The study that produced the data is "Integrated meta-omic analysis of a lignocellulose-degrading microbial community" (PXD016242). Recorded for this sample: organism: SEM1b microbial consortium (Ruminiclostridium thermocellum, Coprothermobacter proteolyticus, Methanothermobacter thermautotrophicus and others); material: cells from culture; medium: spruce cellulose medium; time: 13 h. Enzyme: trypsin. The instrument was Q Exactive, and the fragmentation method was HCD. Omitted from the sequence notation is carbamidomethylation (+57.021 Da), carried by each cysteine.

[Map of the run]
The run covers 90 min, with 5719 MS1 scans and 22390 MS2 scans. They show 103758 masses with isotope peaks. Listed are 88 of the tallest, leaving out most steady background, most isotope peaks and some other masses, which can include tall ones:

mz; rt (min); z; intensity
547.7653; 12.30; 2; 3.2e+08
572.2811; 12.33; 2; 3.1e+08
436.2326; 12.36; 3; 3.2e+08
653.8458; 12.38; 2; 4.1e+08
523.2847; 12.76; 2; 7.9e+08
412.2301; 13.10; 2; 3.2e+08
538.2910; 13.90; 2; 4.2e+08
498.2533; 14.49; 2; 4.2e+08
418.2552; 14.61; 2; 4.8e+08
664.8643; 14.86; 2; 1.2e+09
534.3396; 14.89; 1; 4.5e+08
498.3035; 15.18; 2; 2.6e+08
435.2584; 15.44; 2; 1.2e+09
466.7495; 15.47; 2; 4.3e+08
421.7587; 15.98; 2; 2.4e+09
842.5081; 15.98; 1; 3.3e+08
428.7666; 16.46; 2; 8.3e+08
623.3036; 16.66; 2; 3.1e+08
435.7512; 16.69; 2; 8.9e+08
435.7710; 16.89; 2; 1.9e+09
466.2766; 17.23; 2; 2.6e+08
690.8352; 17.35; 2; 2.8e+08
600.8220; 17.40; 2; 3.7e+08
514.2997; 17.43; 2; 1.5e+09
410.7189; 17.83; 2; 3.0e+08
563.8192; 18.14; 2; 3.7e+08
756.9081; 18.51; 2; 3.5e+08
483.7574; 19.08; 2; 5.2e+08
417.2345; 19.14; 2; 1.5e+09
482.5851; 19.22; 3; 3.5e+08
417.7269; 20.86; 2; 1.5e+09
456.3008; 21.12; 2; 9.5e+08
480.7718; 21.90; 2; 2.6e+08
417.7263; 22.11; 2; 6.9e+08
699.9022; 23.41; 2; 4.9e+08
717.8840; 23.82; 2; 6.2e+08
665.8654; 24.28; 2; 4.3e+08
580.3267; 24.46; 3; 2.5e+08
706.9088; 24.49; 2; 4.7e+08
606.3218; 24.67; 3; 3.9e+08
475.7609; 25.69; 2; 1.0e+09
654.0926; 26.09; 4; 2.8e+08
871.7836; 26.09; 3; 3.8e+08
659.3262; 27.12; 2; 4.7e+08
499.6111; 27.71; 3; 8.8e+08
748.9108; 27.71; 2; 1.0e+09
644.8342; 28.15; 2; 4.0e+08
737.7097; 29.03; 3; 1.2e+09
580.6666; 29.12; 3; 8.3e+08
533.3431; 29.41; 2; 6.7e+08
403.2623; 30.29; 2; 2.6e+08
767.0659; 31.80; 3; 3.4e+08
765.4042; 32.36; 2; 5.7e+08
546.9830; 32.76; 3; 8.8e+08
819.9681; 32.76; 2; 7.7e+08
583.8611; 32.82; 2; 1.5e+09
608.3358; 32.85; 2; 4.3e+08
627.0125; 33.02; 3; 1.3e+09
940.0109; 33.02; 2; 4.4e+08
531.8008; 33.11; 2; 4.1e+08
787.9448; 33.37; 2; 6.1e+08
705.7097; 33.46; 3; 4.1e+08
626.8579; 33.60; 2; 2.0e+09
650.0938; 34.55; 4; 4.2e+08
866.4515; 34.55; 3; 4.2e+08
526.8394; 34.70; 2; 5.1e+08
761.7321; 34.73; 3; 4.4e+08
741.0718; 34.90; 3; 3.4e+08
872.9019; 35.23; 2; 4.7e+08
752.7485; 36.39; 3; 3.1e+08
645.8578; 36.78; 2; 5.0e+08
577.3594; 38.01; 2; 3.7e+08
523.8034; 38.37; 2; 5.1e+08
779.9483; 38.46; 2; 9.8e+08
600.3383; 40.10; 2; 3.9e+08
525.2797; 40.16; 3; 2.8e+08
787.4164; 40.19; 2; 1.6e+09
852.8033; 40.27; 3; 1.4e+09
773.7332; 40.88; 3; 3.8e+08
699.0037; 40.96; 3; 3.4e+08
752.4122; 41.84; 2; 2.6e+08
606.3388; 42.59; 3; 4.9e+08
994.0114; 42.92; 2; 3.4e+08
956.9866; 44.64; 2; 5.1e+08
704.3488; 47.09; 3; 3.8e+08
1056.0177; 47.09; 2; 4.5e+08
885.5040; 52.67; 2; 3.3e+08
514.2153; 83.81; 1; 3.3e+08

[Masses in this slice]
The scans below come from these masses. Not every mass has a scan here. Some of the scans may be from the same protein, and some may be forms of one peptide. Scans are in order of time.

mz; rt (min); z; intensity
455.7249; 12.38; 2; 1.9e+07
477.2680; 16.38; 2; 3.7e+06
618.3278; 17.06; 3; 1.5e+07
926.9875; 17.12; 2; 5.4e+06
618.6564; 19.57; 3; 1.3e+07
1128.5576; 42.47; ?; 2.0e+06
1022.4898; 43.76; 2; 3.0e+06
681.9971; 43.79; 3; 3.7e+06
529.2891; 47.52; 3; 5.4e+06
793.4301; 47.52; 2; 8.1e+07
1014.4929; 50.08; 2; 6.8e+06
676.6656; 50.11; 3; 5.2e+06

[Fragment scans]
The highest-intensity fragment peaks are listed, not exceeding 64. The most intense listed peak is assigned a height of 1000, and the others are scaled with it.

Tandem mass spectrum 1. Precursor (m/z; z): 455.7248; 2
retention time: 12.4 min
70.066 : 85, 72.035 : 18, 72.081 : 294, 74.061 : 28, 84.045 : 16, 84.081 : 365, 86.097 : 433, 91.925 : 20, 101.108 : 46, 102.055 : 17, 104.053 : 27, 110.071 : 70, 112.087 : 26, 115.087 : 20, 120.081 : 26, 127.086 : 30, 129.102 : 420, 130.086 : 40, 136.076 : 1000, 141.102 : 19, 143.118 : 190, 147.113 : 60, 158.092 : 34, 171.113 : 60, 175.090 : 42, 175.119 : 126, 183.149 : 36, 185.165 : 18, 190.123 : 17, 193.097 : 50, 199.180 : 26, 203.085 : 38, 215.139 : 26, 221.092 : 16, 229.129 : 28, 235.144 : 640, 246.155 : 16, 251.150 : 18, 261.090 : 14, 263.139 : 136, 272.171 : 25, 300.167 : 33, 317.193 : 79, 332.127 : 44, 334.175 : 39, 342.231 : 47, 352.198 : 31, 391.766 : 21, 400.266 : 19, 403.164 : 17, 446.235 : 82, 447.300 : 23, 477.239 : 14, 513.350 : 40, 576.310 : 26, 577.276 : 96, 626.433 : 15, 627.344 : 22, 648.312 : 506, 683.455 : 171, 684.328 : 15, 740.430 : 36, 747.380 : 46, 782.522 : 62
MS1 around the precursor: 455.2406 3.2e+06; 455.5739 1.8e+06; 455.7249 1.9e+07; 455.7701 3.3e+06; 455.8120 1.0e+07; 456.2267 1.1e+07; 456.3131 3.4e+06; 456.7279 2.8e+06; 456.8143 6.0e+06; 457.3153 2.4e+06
Call: YVAMEAAR [confident]
From: Acetate kinase (ackA, B5Y7W0, Coprothermobacter proteolyticus)
Fragment annotation:
70.066 : 85 unassigned, 72.035 : 18 unassigned, 72.081 : 294 Imm-V, 74.061 : 28 unassigned, 84.045 : 16 Imm-E-H2O, 84.081 : 365 unassigned, 86.097 : 433 unassigned, 91.925 : 20 unassigned, 101.108 : 46 unassigned, 102.055 : 17 Imm-E, 104.053 : 27 Imm-M, 110.071 : 70 unassigned, 112.087 : 26 Imm-R-NH3, 115.087 : 20 unassigned, 120.081 : 26 unassigned, 127.086 : 30 unassigned, 129.102 : 420 unassigned, 130.086 : 40 unassigned, 136.076 : 1000 Imm-Y, 141.102 : 19 unassigned, 143.118 : 190 int VA-CO, 147.113 : 60 unassigned, 158.092 : 34 y1-NH3, 171.113 : 60 int VA, 175.090 : 42 int AM-CO, 175.119 : 126 y1, 183.149 : 36 unassigned, 185.165 : 18 unassigned, 190.123 : 17 unassigned, 193.097 : 50 unassigned, 199.180 : 26 unassigned, 203.085 : 38 int AM, 215.139 : 26 unassigned, 221.092 : 16 unassigned, 229.129 : 28 y2-NH3, 235.144 : 640 a2, 246.155 : 16 y2, 251.150 : 18 unassigned, 261.090 : 14 int ME, 263.139 : 136 b2, 272.171 : 25 unassigned, 300.167 : 33 y3-NH3, 317.193 : 79 y3, 332.127 : 44 int AME, 334.175 : 39 b3, 342.231 : 47 unassigned, 352.198 : 31 unassigned, 391.766 : 21 unassigned, 400.266 : 19 unassigned, 403.164 : 17 int AMEA, 446.235 : 82 y4, 447.300 : 23 unassigned, 477.239 : 14 unassigned, 513.350 : 40 unassigned, 576.310 : 26 unassigned, 577.276 : 96 y5, 626.433 : 15 unassigned, 627.344 : 22 unassigned, 648.312 : 506 y6, 683.455 : 171 unassigned, 684.328 : 15 unassigned, 740.430 : 36 unassigned, 747.380 : 46 y7, 782.522 : 62 unassigned
Probable second peptide in the scan: KVGLIKPR (2+), giving y2 272.17, y3 400.27, y4 513.35, y5 626.43, y6 683.46, y7 782.52

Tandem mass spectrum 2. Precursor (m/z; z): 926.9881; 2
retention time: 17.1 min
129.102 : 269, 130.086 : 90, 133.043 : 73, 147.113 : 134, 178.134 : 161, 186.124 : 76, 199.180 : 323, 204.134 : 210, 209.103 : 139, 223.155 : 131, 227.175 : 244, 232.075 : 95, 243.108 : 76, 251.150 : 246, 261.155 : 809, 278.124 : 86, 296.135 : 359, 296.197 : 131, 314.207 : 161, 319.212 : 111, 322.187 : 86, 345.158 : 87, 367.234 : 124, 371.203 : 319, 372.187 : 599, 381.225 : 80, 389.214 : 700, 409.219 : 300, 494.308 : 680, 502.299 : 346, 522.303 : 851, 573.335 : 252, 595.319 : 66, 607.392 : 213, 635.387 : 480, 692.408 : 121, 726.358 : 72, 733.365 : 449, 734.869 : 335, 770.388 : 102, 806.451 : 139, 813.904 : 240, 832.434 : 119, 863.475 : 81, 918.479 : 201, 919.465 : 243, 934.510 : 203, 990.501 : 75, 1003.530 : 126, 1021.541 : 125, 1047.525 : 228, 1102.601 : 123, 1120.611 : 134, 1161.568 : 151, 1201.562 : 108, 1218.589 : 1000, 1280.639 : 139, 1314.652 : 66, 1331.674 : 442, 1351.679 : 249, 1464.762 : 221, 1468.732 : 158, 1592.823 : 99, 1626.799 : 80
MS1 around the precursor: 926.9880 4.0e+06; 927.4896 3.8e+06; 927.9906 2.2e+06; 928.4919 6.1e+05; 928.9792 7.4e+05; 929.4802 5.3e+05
Call: IISAHLGNGASVCAIQGGK [confident]
From: Acetate kinase (ackA, B5Y7W0, Coprothermobacter proteolyticus)
Fragment annotation:
129.102 : 269 y1-H2O, 130.086 : 90 y1-NH3, 133.043 : 73 Imm-C(cam), 147.113 : 134 y1, 178.134 : 161 unassigned, 186.124 : 76 y2-H2O, 199.180 : 323 a2, 204.134 : 210 y2, 209.103 : 139 int AH, 223.155 : 131 int HL-CO, 227.175 : 244 b2, 232.075 : 95 int CA, 243.108 : 76 int NGA, 251.150 : 246 int HL, 261.155 : 809 y3, 278.124 : 86 int SAH-H2O, 296.135 : 359 int SAH, 296.197 : 131 b3-H2O, 314.207 : 161 b3, 319.212 : 111 unassigned, 322.187 : 86 int AHL, 345.158 : 87 int CAI, 367.234 : 124 b4-H2O, 371.203 : 319 y4-H2O, 372.187 : 599 y4-NH3, 381.225 : 80 unassigned, 389.214 : 700 y4, 409.219 : 300 int ISAH, 494.308 : 680 a5, 502.299 : 346 y5, 522.303 : 851 b5, 573.335 : 252 y6, 595.319 : 66 unassigned, 607.392 : 213 a6, 635.387 : 480 b6, 692.408 : 121 b7, 726.358 : 72 y15-NH3 2+, 733.365 : 449 y7, 734.869 : 335 y15 2+, 770.388 : 102 y16 2+, 806.451 : 139 b8, 813.904 : 240 y17 2+, 832.434 : 119 y8, 863.475 : 81 b9, 918.479 : 201 precursor-NH3 2+, 919.465 : 243 y9, 934.510 : 203 b10, 990.501 : 75 y10, 1003.530 : 126 b11-H2O, 1021.541 : 125 b11, 1047.525 : 228 y11, 1102.601 : 123 b12-H2O, 1120.611 : 134 b12, 1161.568 : 151 y12, 1201.562 : 108 y13-NH3, 1218.589 : 1000 y13, 1280.639 : 139 b13, 1314.652 : 66 y14-NH3, 1331.674 : 442 y14, 1351.679 : 249 b14, 1464.762 : 221 b15, 1468.732 : 158 y15, 1592.823 : 99 b16, 1626.799 : 80 y17

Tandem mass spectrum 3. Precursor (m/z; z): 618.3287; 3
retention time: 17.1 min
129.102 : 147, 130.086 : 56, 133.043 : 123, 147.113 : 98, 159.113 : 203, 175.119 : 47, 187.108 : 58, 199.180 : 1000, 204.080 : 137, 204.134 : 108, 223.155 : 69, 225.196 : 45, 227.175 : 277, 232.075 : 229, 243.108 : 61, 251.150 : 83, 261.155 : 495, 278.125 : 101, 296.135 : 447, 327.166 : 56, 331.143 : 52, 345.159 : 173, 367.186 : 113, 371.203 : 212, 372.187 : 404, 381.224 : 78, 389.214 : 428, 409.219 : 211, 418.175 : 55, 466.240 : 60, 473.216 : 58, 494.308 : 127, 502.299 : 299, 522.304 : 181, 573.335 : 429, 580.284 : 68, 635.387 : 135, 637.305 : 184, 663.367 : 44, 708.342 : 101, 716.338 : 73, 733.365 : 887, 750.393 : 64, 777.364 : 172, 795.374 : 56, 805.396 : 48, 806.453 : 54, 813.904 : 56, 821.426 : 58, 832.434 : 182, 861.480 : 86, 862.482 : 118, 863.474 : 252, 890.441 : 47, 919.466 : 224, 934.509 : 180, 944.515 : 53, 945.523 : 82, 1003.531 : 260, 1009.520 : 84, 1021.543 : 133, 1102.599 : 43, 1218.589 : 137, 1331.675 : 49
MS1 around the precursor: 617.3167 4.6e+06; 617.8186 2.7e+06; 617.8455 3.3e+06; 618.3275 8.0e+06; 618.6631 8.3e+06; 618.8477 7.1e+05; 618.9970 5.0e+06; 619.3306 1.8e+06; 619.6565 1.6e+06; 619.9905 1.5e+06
The same neutral mass as scan 2, in a different charge state and at about the same time. The peaks in common include that scan's y5, y6, y7, y8, y9, y13, y14 and y17 2+.
Call: IISAHLGNGASVCAIQGGK [confident]
From: Acetate kinase (ackA, B5Y7W0, Coprothermobacter proteolyticus)
Fragment annotation:
129.102 : 147 y1-H2O, 130.086 : 56 y1-NH3, 133.043 : 123 Imm-C(cam), 147.113 : 98 y1, 159.113 : 203 unassigned, 175.119 : 47 unassigned, 187.108 : 58 y2-NH3, 199.180 : 1000 a2, 204.080 : 137 int CA-CO, 204.134 : 108 y2, 223.155 : 69 int HL-CO, 225.196 : 45 unassigned, 227.175 : 277 b2, 232.075 : 229 int CA, 243.108 : 61 int NGA, 251.150 : 83 int HL, 261.155 : 495 y3, 278.125 : 101 int SAH-H2O, 296.135 : 447 int SAH, 327.166 : 56 unassigned, 331.143 : 52 int VCA, 345.159 : 173 int CAI, 367.186 : 113 y7 2+, 371.203 : 212 y4-H2O, 372.187 : 404 y4-NH3, 381.224 : 78 unassigned, 389.214 : 428 y4, 409.219 : 211 int ISAH, 418.175 : 55 int ASVC, 466.240 : 60 unassigned, 473.216 : 58 int CAIQ, 494.308 : 127 a5, 502.299 : 299 y5, 522.304 : 181 b5, 573.335 : 429 y6, 580.284 : 68 unassigned, 635.387 : 135 b6, 637.305 : 184 unassigned, 663.367 : 44 unassigned, 708.342 : 101 unassigned, 716.338 : 73 y7-NH3, 733.365 : 887 y7, 750.393 : 64 unassigned, 777.364 : 172 unassigned, 795.374 : 56 unassigned, 805.396 : 48 y17-NH3 2+, 806.453 : 54 b8, 813.904 : 56 y17 2+, 821.426 : 58 unassigned, 832.434 : 182 y8, 861.480 : 86 unassigned, 862.482 : 118 unassigned, 863.474 : 252 b9, 890.441 : 47 unassigned, 919.466 : 224 y9, 934.509 : 180 b10, 944.515 : 53 unassigned, 945.523 : 82 unassigned, 1003.531 : 260 b11-H2O, 1009.520 : 84 unassigned, 1021.543 : 133 b11, 1102.599 : 43 b12-H2O, 1218.589 : 137 y13, 1331.675 : 49 y14

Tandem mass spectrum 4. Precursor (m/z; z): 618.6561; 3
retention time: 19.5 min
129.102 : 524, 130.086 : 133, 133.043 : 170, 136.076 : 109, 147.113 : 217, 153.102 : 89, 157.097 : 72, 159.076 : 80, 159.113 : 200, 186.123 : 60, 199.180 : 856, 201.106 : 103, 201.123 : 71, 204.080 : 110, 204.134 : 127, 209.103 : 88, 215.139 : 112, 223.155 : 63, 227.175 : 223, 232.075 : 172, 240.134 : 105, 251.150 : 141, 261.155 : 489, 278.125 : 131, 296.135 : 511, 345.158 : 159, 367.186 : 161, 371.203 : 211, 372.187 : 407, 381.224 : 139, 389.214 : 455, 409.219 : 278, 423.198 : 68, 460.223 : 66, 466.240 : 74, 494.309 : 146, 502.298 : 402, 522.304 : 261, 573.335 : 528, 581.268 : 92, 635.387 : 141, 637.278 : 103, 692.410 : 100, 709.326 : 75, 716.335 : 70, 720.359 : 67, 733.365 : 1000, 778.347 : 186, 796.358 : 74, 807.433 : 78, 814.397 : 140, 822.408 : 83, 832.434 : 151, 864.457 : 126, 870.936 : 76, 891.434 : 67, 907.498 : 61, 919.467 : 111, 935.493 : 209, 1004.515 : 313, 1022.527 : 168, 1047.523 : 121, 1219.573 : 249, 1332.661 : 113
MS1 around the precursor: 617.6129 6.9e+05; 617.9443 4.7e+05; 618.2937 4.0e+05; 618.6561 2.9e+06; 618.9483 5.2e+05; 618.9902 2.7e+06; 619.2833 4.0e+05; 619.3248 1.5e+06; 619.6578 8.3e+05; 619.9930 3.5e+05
Relative to scan 3, the neutral mass is about 0.98 Da heavier. Shared peaks include that scan's y3, y4, y5, y6, y7, y7 2+, y8 and y9. Shifted by that mass: that scan's b8 to 807.43, b9 to 864.46, b10 to 935.49, b11 to 1022.53, y13 to 1219.57.
Call: IISAHLGN[+0.9840]GASVCAIQGGK [confident]
From: Acetate kinase (ackA, B5Y7W0, Coprothermobacter proteolyticus)
Fragment annotation:
129.102 : 524 y1-H2O, 130.086 : 133 y1-NH3, 133.043 : 170 Imm-C(cam), 136.076 : 109 unassigned, 147.113 : 217 y1, 153.102 : 89 unassigned, 157.097 : 72 unassigned, 159.076 : 80 int SA, 159.113 : 200 unassigned, 186.123 : 60 y2-H2O, 199.180 : 856 a2, 201.106 : 103 unassigned, 201.123 : 71 int IS, 204.080 : 110 int CA-CO, 204.134 : 127 y2, 209.103 : 88 int AH, 215.139 : 112 unassigned, 223.155 : 63 int HL-CO, 227.175 : 223 b2, 232.075 : 172 int CA, 240.134 : 105 unassigned, 251.150 : 141 int HL, 261.155 : 489 y3, 278.125 : 131 int SAH-H2O, 296.135 : 511 int SAH, 345.158 : 159 int CAI, 367.186 : 161 y7 2+, 371.203 : 211 y4-H2O, 372.187 : 407 y4-NH3, 381.224 : 139 unassigned, 389.214 : 455 y4, 409.219 : 278 int ISAH, 423.198 : 68 int HLGN[+0.9840], 460.223 : 66 unassigned, 466.240 : 74 unassigned, 494.309 : 146 a5, 502.298 : 402 y5, 522.304 : 261 b5, 573.335 : 528 y6, 581.268 : 92 unassigned, 635.387 : 141 b6, 637.278 : 103 unassigned, 692.410 : 100 b7, 709.326 : 75 unassigned, 716.335 : 70 y7-NH3, 720.359 : 67 unassigned, 733.365 : 1000 y7, 778.347 : 186 unassigned, 796.358 : 74 unassigned, 807.433 : 78 b8, 814.397 : 140 y17 2+, 822.408 : 83 unassigned, 832.434 : 151 y8, 864.457 : 126 b9, 870.936 : 76 y18 2+, 891.434 : 67 unassigned, 907.498 : 61 a10, 919.467 : 111 y9, 935.493 : 209 b10, 1004.515 : 313 b11-H2O, 1022.527 : 168 b11, 1047.523 : 121 y11, 1219.573 : 249 y13, 1332.661 : 113 y14

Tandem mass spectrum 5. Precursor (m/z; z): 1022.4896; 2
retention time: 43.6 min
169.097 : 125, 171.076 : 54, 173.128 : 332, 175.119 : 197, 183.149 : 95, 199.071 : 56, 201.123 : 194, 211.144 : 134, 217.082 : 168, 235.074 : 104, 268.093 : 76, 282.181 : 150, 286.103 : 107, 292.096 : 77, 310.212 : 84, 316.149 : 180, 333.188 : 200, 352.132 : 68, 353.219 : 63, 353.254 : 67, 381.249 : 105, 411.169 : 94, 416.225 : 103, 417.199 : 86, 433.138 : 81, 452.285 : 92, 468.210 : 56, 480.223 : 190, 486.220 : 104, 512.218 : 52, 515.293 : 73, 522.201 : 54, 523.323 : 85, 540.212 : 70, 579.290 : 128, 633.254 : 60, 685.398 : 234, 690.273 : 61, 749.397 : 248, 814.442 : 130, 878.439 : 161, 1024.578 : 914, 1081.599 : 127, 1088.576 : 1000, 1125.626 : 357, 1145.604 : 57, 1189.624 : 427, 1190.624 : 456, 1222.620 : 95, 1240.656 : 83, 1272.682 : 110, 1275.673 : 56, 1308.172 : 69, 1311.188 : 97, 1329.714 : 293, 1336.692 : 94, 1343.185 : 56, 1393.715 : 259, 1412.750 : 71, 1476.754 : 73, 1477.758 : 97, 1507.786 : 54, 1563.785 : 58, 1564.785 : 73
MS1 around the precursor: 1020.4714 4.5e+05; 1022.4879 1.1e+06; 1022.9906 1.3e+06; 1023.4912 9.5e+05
Call: SIDTSM[+15.9949]GFTPLEGLVM[+15.9949]GTR [confident]
From: Acetate kinase (ackA, B5Y7W0, Coprothermobacter proteolyticus)
Fragment annotation:
169.097 : 125 unassigned, 171.076 : 54 unassigned, 173.128 : 332 a2, 175.119 : 197 y1, 183.149 : 95 int PL-CO, 199.071 : 56 int DT-H2O, 201.123 : 194 b2, 211.144 : 134 int PL, 217.082 : 168 int DT, 235.074 : 104 int SM[+15.9949], 268.093 : 76 unassigned, 282.181 : 150 unassigned, 286.103 : 107 unassigned, 292.096 : 77 int SM[+15.9949]G, 310.212 : 84 unassigned, 316.149 : 180 b3, 333.188 : 200 y3, 352.132 : 68 int M[+15.9949]GF, 353.219 : 63 unassigned, 353.254 : 67 unassigned, 381.249 : 105 unassigned, 411.169 : 94 unassigned, 416.225 : 103 y4-CH4SO, 417.199 : 86 b4, 433.138 : 81 unassigned, 452.285 : 92 unassigned, 468.210 : 56 unassigned, 480.223 : 190 y4, 486.220 : 104 b5-H2O, 512.218 : 52 unassigned, 515.293 : 73 y5-CH4SO, 522.201 : 54 unassigned, 523.323 : 85 unassigned, 540.212 : 70 unassigned, 579.290 : 128 y5, 633.254 : 60 b6-H2O, 685.398 : 234 y7-CH4SO, 690.273 : 61 b7-H2O, 749.397 : 248 y7, 814.442 : 130 y8-CH4SO, 878.439 : 161 y8, 1024.578 : 914 y10-CH4SO, 1081.599 : 127 unassigned, 1088.576 : 1000 y10, 1125.626 : 357 y11-CH4SO, 1145.604 : 57 unassigned, 1189.624 : 427 y11, 1190.624 : 456 y11 13C, 1222.620 : 95 unassigned, 1240.656 : 83 unassigned, 1272.682 : 110 unassigned, 1275.673 : 56 unassigned, 1308.172 : 69 unassigned, 1311.188 : 97 unassigned, 1329.714 : 293 y13-CH4SO, 1336.692 : 94 y12, 1343.185 : 56 unassigned, 1393.715 : 259 y13, 1412.750 : 71 unassigned, 1476.754 : 73 y14-CH4SO, 1477.758 : 97 y14-CH4SO 13C, 1507.786 : 54 unassigned, 1563.785 : 58 y15-CH4SO, 1564.785 : 73 y15-CH4SO 13C

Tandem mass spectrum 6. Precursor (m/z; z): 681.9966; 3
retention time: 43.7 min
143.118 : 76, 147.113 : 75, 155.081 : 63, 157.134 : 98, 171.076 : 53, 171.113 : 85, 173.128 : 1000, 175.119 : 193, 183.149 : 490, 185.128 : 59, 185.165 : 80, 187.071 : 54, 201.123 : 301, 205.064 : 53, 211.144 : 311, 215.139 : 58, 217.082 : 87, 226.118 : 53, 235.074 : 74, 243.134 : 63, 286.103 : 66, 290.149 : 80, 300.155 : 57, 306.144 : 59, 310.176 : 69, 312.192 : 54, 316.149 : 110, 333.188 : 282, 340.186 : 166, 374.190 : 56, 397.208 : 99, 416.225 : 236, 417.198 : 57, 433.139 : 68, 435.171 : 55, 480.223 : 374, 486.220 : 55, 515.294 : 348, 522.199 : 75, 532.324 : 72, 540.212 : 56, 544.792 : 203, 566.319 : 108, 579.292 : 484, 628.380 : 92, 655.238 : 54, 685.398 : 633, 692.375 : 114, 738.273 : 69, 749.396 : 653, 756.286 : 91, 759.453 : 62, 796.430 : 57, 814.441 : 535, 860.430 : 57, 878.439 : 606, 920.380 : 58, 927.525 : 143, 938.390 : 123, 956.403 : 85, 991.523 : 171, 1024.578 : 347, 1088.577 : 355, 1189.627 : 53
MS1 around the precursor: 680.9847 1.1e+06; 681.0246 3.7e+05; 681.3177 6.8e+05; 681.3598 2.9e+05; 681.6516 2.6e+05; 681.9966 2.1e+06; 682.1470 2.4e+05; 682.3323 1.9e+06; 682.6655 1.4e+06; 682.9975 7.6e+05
Same neutral mass as scan 5, at another charge and at about the same time. Shared peaks include that scan's y1, y3, y4, y5, y7, y8, y10 and y11.
Call: SIDTSM[+15.9949]GFTPLEGLVM[+15.9949]GTR [confident]
From: Acetate kinase (ackA, B5Y7W0, Coprothermobacter proteolyticus)
Fragment annotation:
143.118 : 76 int GL-CO, 147.113 : 75 unassigned, 155.081 : 63 unassigned, 157.134 : 98 unassigned, 171.076 : 53 unassigned, 171.113 : 85 int GL, 173.128 : 1000 a2, 175.119 : 193 y1, 183.149 : 490 int PL-CO, 185.128 : 59 unassigned, 185.165 : 80 unassigned, 187.071 : 54 int EG, 201.123 : 301 b2, 205.064 : 53 int M[+15.9949]G, 211.144 : 311 int PL, 215.139 : 58 int LE-CO, 217.082 : 87 int DT, 226.118 : 53 unassigned, 235.074 : 74 int SM[+15.9949], 243.134 : 63 int LE, 286.103 : 66 unassigned, 290.149 : 80 y5 2+, 300.155 : 57 int LEG, 306.144 : 59 int GFT, 310.176 : 69 unassigned, 312.192 : 54 int TPL, 316.149 : 110 b3, 333.188 : 282 y3, 340.186 : 166 int PLE, 374.190 : 56 unassigned, 397.208 : 99 int PLEG, 416.225 : 236 y4-CH4SO, 417.198 : 57 b4, 433.139 : 68 unassigned, 435.171 : 55 unassigned, 480.223 : 374 y4, 486.220 : 55 b5-H2O, 515.294 : 348 y5-CH4SO, 522.199 : 75 unassigned, 532.324 : 72 unassigned, 540.212 : 56 unassigned, 544.792 : 203 y10 2+, 566.319 : 108 unassigned, 579.292 : 484 y5, 628.380 : 92 y6-CH4SO, 655.238 : 54 unassigned, 685.398 : 633 y7-CH4SO, 692.375 : 114 y6, 738.273 : 69 unassigned, 749.396 : 653 y7, 756.286 : 91 unassigned, 759.453 : 62 unassigned, 796.430 : 57 unassigned, 814.441 : 535 y8-CH4SO, 860.430 : 57 y8-H2O, 878.439 : 606 y8, 920.380 : 58 unassigned, 927.525 : 143 y9-CH4SO, 938.390 : 123 b9-H2O, 956.403 : 85 b9, 991.523 : 171 y9, 1024.578 : 347 y10-CH4SO, 1088.577 : 355 y10, 1189.627 : 53 y11

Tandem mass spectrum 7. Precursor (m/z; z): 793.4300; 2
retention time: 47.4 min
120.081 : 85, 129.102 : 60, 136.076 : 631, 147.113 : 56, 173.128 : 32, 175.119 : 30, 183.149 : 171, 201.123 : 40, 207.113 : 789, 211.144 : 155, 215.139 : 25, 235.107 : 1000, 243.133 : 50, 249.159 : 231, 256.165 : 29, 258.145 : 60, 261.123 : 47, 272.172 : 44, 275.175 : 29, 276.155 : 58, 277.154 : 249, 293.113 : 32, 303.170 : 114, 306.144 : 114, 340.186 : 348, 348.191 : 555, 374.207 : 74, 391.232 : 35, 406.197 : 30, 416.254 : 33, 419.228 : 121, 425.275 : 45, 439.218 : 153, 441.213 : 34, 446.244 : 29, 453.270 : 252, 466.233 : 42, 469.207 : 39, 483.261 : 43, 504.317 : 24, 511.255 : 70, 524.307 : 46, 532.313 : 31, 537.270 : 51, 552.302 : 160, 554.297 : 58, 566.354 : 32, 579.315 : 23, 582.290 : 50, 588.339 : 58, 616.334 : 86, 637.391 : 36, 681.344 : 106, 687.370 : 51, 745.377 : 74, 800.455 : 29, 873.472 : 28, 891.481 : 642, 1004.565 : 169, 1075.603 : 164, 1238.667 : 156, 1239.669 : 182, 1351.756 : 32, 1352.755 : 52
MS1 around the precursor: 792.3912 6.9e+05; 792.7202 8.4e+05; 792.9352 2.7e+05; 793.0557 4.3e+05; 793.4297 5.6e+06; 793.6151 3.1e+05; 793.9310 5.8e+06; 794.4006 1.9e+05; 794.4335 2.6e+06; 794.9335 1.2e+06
Call: AYLYALPIELYEK [confident]
From: Acetate kinase (ackA, B5Y7W0, Coprothermobacter proteolyticus)
Fragment annotation:
120.081 : 85 unassigned, 129.102 : 60 y1-H2O, 136.076 : 631 Imm-Y, 147.113 : 56 y1, 173.128 : 32 unassigned, 175.119 : 30 unassigned, 183.149 : 171 int LP-CO, 201.123 : 40 unassigned, 207.113 : 789 a2, 211.144 : 155 int LP, 215.139 : 25 int IE-CO, 235.107 : 1000 b2, 243.133 : 50 int IE, 249.159 : 231 int YL-CO, 256.165 : 29 unassigned, 258.145 : 60 y2-H2O, 261.123 : 47 unassigned, 272.172 : 44 unassigned, 275.175 : 29 unassigned, 276.155 : 58 y2, 277.154 : 249 int YL, 293.113 : 32 int YE, 303.170 : 114 unassigned, 306.144 : 114 unassigned, 340.186 : 348 int PIE, 348.191 : 555 b3, 374.207 : 74 unassigned, 391.232 : 35 unassigned, 406.197 : 30 int ELY, 416.254 : 33 unassigned, 419.228 : 121 unassigned, 425.275 : 45 unassigned, 439.218 : 153 y3, 441.213 : 34 unassigned, 446.244 : 29 y7 2+, 453.270 : 252 int LPIE, 466.233 : 42 unassigned, 469.207 : 39 unassigned, 483.261 : 43 a4, 504.317 : 24 unassigned, 511.255 : 70 b4, 524.307 : 46 unassigned, 532.313 : 31 unassigned, 537.270 : 51 unassigned, 552.302 : 160 y4, 554.297 : 58 a5, 566.354 : 32 unassigned, 579.315 : 23 unassigned, 582.290 : 50 b5, 588.339 : 58 unassigned, 616.334 : 86 int PIELY, 637.391 : 36 unassigned, 681.344 : 106 y5, 687.370 : 51 unassigned, 745.377 : 74 int PIELYE, 800.455 : 29 unassigned, 873.472 : 28 y7-H2O, 891.481 : 642 y7, 1004.565 : 169 y8, 1075.603 : 164 y9, 1238.667 : 156 y10, 1239.669 : 182 y10 13C, 1351.756 : 32 y11, 1352.755 : 52 y11 13C

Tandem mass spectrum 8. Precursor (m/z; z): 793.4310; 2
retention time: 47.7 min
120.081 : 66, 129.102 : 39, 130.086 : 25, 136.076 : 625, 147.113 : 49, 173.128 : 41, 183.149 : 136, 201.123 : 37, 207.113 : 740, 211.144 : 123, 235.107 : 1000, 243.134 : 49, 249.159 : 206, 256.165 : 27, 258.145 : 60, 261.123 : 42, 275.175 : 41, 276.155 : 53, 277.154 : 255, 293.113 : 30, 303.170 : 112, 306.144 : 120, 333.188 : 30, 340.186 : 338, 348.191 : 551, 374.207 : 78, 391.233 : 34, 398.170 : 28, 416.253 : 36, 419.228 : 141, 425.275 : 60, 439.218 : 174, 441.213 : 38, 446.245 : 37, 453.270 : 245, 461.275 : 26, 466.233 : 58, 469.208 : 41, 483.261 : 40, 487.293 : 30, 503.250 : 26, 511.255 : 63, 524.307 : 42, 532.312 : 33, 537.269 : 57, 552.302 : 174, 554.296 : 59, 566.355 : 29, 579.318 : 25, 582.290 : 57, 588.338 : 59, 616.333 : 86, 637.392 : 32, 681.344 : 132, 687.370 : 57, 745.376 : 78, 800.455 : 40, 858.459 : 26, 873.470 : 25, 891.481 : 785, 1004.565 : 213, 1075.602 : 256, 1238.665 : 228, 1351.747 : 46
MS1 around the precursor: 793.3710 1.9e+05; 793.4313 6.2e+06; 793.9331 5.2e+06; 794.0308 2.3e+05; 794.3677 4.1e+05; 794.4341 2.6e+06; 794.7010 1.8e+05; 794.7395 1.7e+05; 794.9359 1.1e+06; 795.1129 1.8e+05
Same precursor as scan 7 and at about the same time. Shared peaks include scan 7's y4, y5, y7, y7 2+, y8, y9, y10 and y11.
Call: AYLYALPIELYEK [confident]
From: Acetate kinase (ackA, B5Y7W0, Coprothermobacter proteolyticus)
Fragment annotation:
120.081 : 66 unassigned, 129.102 : 39 y1-H2O, 130.086 : 25 y1-NH3, 136.076 : 625 Imm-Y, 147.113 : 49 y1, 173.128 : 41 unassigned, 183.149 : 136 int LP-CO, 201.123 : 37 unassigned, 207.113 : 740 a2, 211.144 : 123 int LP, 235.107 : 1000 b2, 243.134 : 49 int IE, 249.159 : 206 int YL-CO, 256.165 : 27 unassigned, 258.145 : 60 y2-H2O, 261.123 : 42 unassigned, 275.175 : 41 unassigned, 276.155 : 53 y2, 277.154 : 255 int YL, 293.113 : 30 int YE, 303.170 : 112 unassigned, 306.144 : 120 unassigned, 333.188 : 30 unassigned, 340.186 : 338 int PIE, 348.191 : 551 b3, 374.207 : 78 unassigned, 391.233 : 34 unassigned, 398.170 : 28 unassigned, 416.253 : 36 unassigned, 419.228 : 141 unassigned, 425.275 : 60 unassigned, 439.218 : 174 y3, 441.213 : 38 unassigned, 446.245 : 37 y7 2+, 453.270 : 245 int LPIE, 461.275 : 26 int LYAL, 466.233 : 58 unassigned, 469.208 : 41 unassigned, 483.261 : 40 a4, 487.293 : 30 unassigned, 503.250 : 26 unassigned, 511.255 : 63 b4, 524.307 : 42 unassigned, 532.312 : 33 unassigned, 537.269 : 57 unassigned, 552.302 : 174 y4, 554.296 : 59 a5, 566.355 : 29 unassigned, 579.318 : 25 unassigned, 582.290 : 57 b5, 588.338 : 59 unassigned, 616.333 : 86 int PIELY, 637.392 : 32 unassigned, 681.344 : 132 y5, 687.370 : 57 unassigned, 745.376 : 78 int PIELYE, 800.455 : 40 unassigned, 858.459 : 26 unassigned, 873.470 : 25 y7-H2O, 891.481 : 785 y7, 1004.565 : 213 y8, 1075.602 : 256 y9, 1238.665 : 228 y10, 1351.747 : 46 y11

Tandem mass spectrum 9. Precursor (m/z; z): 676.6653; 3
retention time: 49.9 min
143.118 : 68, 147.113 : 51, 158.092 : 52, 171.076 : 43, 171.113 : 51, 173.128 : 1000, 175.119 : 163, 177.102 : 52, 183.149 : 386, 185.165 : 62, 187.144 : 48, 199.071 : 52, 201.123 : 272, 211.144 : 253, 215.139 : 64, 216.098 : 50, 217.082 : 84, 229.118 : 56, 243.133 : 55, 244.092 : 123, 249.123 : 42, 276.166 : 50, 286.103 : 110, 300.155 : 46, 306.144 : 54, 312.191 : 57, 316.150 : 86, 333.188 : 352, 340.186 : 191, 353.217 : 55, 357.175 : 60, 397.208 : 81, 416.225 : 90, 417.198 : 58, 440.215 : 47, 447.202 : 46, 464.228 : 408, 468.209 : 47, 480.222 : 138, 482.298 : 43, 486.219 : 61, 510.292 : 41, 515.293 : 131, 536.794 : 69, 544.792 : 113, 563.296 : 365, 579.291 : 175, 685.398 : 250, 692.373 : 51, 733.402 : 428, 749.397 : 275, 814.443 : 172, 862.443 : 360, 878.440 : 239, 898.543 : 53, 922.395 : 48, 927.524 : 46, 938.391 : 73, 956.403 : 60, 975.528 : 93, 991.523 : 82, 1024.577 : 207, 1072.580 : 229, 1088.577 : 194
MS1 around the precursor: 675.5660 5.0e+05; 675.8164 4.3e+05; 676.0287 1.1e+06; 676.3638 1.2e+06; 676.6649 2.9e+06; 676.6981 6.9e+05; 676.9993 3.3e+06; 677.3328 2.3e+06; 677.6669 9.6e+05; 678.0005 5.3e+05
Against scan 5, this peptide measures about 15.99 Da lighter. The peaks in common include scan 5's b2, b3, b4, y1 and y3. Shifted by that mass: that scan's y4 to 464.23, y5 to 563.30, y7 to 733.40, y8 to 862.44, y10 to 1072.58.
Call: SIDTSM[+15.9949]GFTPLEGLVMGTR [confident]
From: Acetate kinase (ackA, B5Y7W0, Coprothermobacter proteolyticus)
Fragment annotation:
143.118 : 68 int GL-CO, 147.113 : 51 unassigned, 158.092 : 52 y1-NH3, 171.076 : 43 unassigned, 171.113 : 51 int GL, 173.128 : 1000 a2, 175.119 : 163 y1, 177.102 : 52 unassigned, 183.149 : 386 int PL-CO, 185.165 : 62 unassigned, 187.144 : 48 unassigned, 199.071 : 52 int DT-H2O, 201.123 : 272 b2, 211.144 : 253 int PL, 215.139 : 64 int LE-CO, 216.098 : 50 unassigned, 217.082 : 84 int DT, 229.118 : 56 int ID, 243.133 : 55 int LE, 244.092 : 123 unassigned, 249.123 : 42 int FT, 276.166 : 50 y2, 286.103 : 110 unassigned, 300.155 : 46 int LEG, 306.144 : 54 int GFT, 312.191 : 57 int TPL, 316.150 : 86 b3, 333.188 : 352 y3, 340.186 : 191 int PLE, 353.217 : 55 unassigned, 357.175 : 60 unassigned, 397.208 : 81 int PLEG, 416.225 : 90 unassigned, 417.198 : 58 b4, 440.215 : 47 unassigned, 447.202 : 46 y4-NH3, 464.228 : 408 y4, 468.209 : 47 unassigned, 480.222 : 138 unassigned, 482.298 : 43 unassigned, 486.219 : 61 b5-H2O, 510.292 : 41 int PLEGL, 515.293 : 131 unassigned, 536.794 : 69 y10 2+, 544.792 : 113 unassigned, 563.296 : 365 y5, 579.291 : 175 unassigned, 685.398 : 250 unassigned, 692.373 : 51 unassigned, 733.402 : 428 y7, 749.397 : 275 unassigned, 814.443 : 172 unassigned, 862.443 : 360 y8, 878.440 : 239 unassigned, 898.543 : 53 unassigned, 922.395 : 48 unassigned, 927.524 : 46 unassigned, 938.391 : 73 b9-H2O, 956.403 : 60 b9, 975.528 : 93 y9, 991.523 : 82 unassigned, 1024.577 : 207 unassigned, 1072.580 : 229 y10, 1088.577 : 194 unassigned

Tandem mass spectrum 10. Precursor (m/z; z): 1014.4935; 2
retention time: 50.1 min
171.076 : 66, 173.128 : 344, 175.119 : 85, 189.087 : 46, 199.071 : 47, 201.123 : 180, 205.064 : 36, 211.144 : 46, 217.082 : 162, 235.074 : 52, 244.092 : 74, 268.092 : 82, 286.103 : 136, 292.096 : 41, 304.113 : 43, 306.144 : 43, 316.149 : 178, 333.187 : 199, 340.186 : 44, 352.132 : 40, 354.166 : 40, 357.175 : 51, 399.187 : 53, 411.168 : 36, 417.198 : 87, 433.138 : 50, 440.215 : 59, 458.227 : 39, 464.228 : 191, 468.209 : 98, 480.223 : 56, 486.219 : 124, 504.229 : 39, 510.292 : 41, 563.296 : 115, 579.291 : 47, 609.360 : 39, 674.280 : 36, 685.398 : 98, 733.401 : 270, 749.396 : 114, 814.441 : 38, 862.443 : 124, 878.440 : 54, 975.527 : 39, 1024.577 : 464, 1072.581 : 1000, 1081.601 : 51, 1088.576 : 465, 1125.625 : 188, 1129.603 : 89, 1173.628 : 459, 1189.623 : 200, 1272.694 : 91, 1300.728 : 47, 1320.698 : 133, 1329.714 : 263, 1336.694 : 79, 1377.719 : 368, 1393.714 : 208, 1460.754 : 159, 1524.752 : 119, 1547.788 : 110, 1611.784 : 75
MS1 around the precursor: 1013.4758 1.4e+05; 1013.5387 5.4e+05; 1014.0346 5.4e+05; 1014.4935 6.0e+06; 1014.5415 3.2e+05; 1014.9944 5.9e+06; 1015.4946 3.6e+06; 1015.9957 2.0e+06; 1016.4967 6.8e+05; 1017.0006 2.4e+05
The same neutral mass as scan 9, at another charge and at about the same time. Recurring here: that scan's y1, y3, y4, y5, y7, y8, y9 and y10.
Call: SIDTSM[+15.9949]GFTPLEGLVMGTR [confident]
From: Acetate kinase (ackA, B5Y7W0, Coprothermobacter proteolyticus)
Fragment annotation:
171.076 : 66 int TS-H2O, 173.128 : 344 a2, 175.119 : 85 y1, 189.087 : 46 int TS, 199.071 : 47 int DT-H2O, 201.123 : 180 b2, 205.064 : 36 int M[+15.9949]G, 211.144 : 46 int PL, 217.082 : 162 int DT, 235.074 : 52 int SM[+15.9949], 244.092 : 74 unassigned, 268.092 : 82 unassigned, 286.103 : 136 int DTS-H2O, 292.096 : 41 int SM[+15.9949]G, 304.113 : 43 int DTS, 306.144 : 43 int GFT, 316.149 : 178 b3, 333.187 : 199 y3, 340.186 : 44 int PLE, 352.132 : 40 int M[+15.9949]GF, 354.166 : 40 unassigned, 357.175 : 51 unassigned, 399.187 : 53 b4-H2O, 411.168 : 36 unassigned, 417.198 : 87 b4, 433.138 : 50 unassigned, 440.215 : 59 unassigned, 458.227 : 39 unassigned, 464.228 : 191 y4, 468.209 : 98 unassigned, 480.223 : 56 unassigned, 486.219 : 124 b5-H2O, 504.229 : 39 b5, 510.292 : 41 int PLEGL, 563.296 : 115 y5, 579.291 : 47 unassigned, 609.360 : 39 int PLEGLV, 674.280 : 36 unassigned, 685.398 : 98 unassigned, 733.401 : 270 y7, 749.396 : 114 unassigned, 814.441 : 38 unassigned, 862.443 : 124 y8, 878.440 : 54 unassigned, 975.527 : 39 y9, 1024.577 : 464 unassigned, 1072.581 : 1000 y10, 1081.601 : 51 unassigned, 1088.576 : 465 unassigned, 1125.625 : 188 unassigned, 1129.603 : 89 unassigned, 1173.628 : 459 y11, 1189.623 : 200 unassigned, 1272.694 : 91 unassigned, 1300.728 : 47 unassigned, 1320.698 : 133 y12, 1329.714 : 263 unassigned, 1336.694 : 79 unassigned, 1377.719 : 368 y13, 1393.714 : 208 unassigned, 1460.754 : 159 y14-CH4SO, 1524.752 : 119 y14, 1547.788 : 110 y15-CH4SO, 1611.784 : 75 y15

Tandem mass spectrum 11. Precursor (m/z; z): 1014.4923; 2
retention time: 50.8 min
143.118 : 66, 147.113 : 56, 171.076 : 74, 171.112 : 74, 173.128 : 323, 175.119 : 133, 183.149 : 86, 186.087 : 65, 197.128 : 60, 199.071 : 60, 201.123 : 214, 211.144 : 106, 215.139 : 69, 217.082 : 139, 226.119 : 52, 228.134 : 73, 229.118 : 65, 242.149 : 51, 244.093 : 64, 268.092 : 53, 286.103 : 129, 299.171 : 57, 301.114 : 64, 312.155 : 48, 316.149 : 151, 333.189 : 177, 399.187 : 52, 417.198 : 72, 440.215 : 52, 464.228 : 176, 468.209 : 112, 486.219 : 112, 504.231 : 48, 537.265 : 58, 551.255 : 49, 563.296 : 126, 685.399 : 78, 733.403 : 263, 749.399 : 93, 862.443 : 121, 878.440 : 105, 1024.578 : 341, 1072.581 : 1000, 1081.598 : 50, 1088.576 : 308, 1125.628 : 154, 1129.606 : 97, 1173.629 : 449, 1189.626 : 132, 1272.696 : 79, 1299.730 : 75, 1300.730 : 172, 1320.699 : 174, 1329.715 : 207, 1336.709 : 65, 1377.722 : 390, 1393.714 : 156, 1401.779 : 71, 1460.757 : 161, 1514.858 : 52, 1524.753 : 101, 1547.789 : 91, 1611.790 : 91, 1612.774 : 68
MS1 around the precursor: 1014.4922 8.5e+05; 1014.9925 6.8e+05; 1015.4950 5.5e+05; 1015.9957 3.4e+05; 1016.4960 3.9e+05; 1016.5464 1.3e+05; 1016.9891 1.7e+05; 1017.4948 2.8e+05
Same precursor as scan 10. Recurring here: scan 10's y7, y8, y10, y11, y12, y13, y14 and y15.
Call: SIDTSM[+15.9949]GFTPLEGLVMGTR [confident]
From: Acetate kinase (ackA, B5Y7W0, Coprothermobacter proteolyticus)
Fragment annotation:
143.118 : 66 int GL-CO, 147.113 : 56 unassigned, 171.076 : 74 unassigned, 171.112 : 74 int GL, 173.128 : 323 a2, 175.119 : 133 y1, 183.149 : 86 int PL-CO, 186.087 : 65 unassigned, 197.128 : 60 unassigned, 199.071 : 60 int DT-H2O, 201.123 : 214 b2, 211.144 : 106 int PL, 215.139 : 69 unassigned, 217.082 : 139 int DT, 226.119 : 52 unassigned, 228.134 : 73 unassigned, 229.118 : 65 int ID, 242.149 : 51 unassigned, 244.093 : 64 unassigned, 268.092 : 53 unassigned, 286.103 : 129 unassigned, 299.171 : 57 unassigned, 301.114 : 64 unassigned, 312.155 : 48 unassigned, 316.149 : 151 b3, 333.189 : 177 y3, 399.187 : 52 b4-H2O, 417.198 : 72 b4, 440.215 : 52 unassigned, 464.228 : 176 y4, 468.209 : 112 unassigned, 486.219 : 112 b5-H2O, 504.231 : 48 b5, 537.265 : 58 unassigned, 551.255 : 49 unassigned, 563.296 : 126 y5, 685.399 : 78 unassigned, 733.403 : 263 y7, 749.399 : 93 unassigned, 862.443 : 121 y8, 878.440 : 105 unassigned, 1024.578 : 341 unassigned, 1072.581 : 1000 y10, 1081.598 : 50 unassigned, 1088.576 : 308 unassigned, 1125.628 : 154 unassigned, 1129.606 : 97 unassigned, 1173.629 : 449 y11, 1189.626 : 132 unassigned, 1272.696 : 79 unassigned, 1299.730 : 75 unassigned, 1300.730 : 172 unassigned, 1320.699 : 174 y12, 1329.715 : 207 unassigned, 1336.709 : 65 unassigned, 1377.722 : 390 y13, 1393.714 : 156 unassigned, 1401.779 : 71 unassigned, 1460.757 : 161 y14-CH4SO, 1514.858 : 52 unassigned, 1524.753 : 101 y14, 1547.789 : 91 y15-CH4SO, 1611.790 : 91 y15, 1612.774 : 68 unassigned

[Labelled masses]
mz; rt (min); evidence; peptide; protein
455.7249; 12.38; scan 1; YVAMEAAR; ackA
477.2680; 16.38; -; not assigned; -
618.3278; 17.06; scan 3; IISAHLGNGASVCAIQGGK; ackA
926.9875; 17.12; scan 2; IISAHLGNGASVCAIQGGK; ackA
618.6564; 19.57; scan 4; IISAHLGN[+0.9840]GASVCAIQGGK; ackA
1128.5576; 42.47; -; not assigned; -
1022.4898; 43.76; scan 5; SIDTSM[+15.9949]GFTPLEGLVM[+15.9949]GTR; ackA
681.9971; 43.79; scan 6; SIDTSM[+15.9949]GFTPLEGLVM[+15.9949]GTR; ackA
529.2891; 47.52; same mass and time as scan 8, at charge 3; AYLYALPIELYEK; ackA
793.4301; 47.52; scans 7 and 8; AYLYALPIELYEK; ackA
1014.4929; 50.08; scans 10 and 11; SIDTSM[+15.9949]GFTPLEGLVMGTR; ackA
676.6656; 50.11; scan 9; SIDTSM[+15.9949]GFTPLEGLVMGTR; ackA

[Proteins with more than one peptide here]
- Scans 1, 2, 3, 4, 5, 6, 7, 8, 9, 10 and 11: 4 peptides of Acetate kinase (ackA, B5Y7W0, Coprothermobacter proteolyticus). These scans cover residues 159-171, 186-193 and 204-241 of its 400 residues.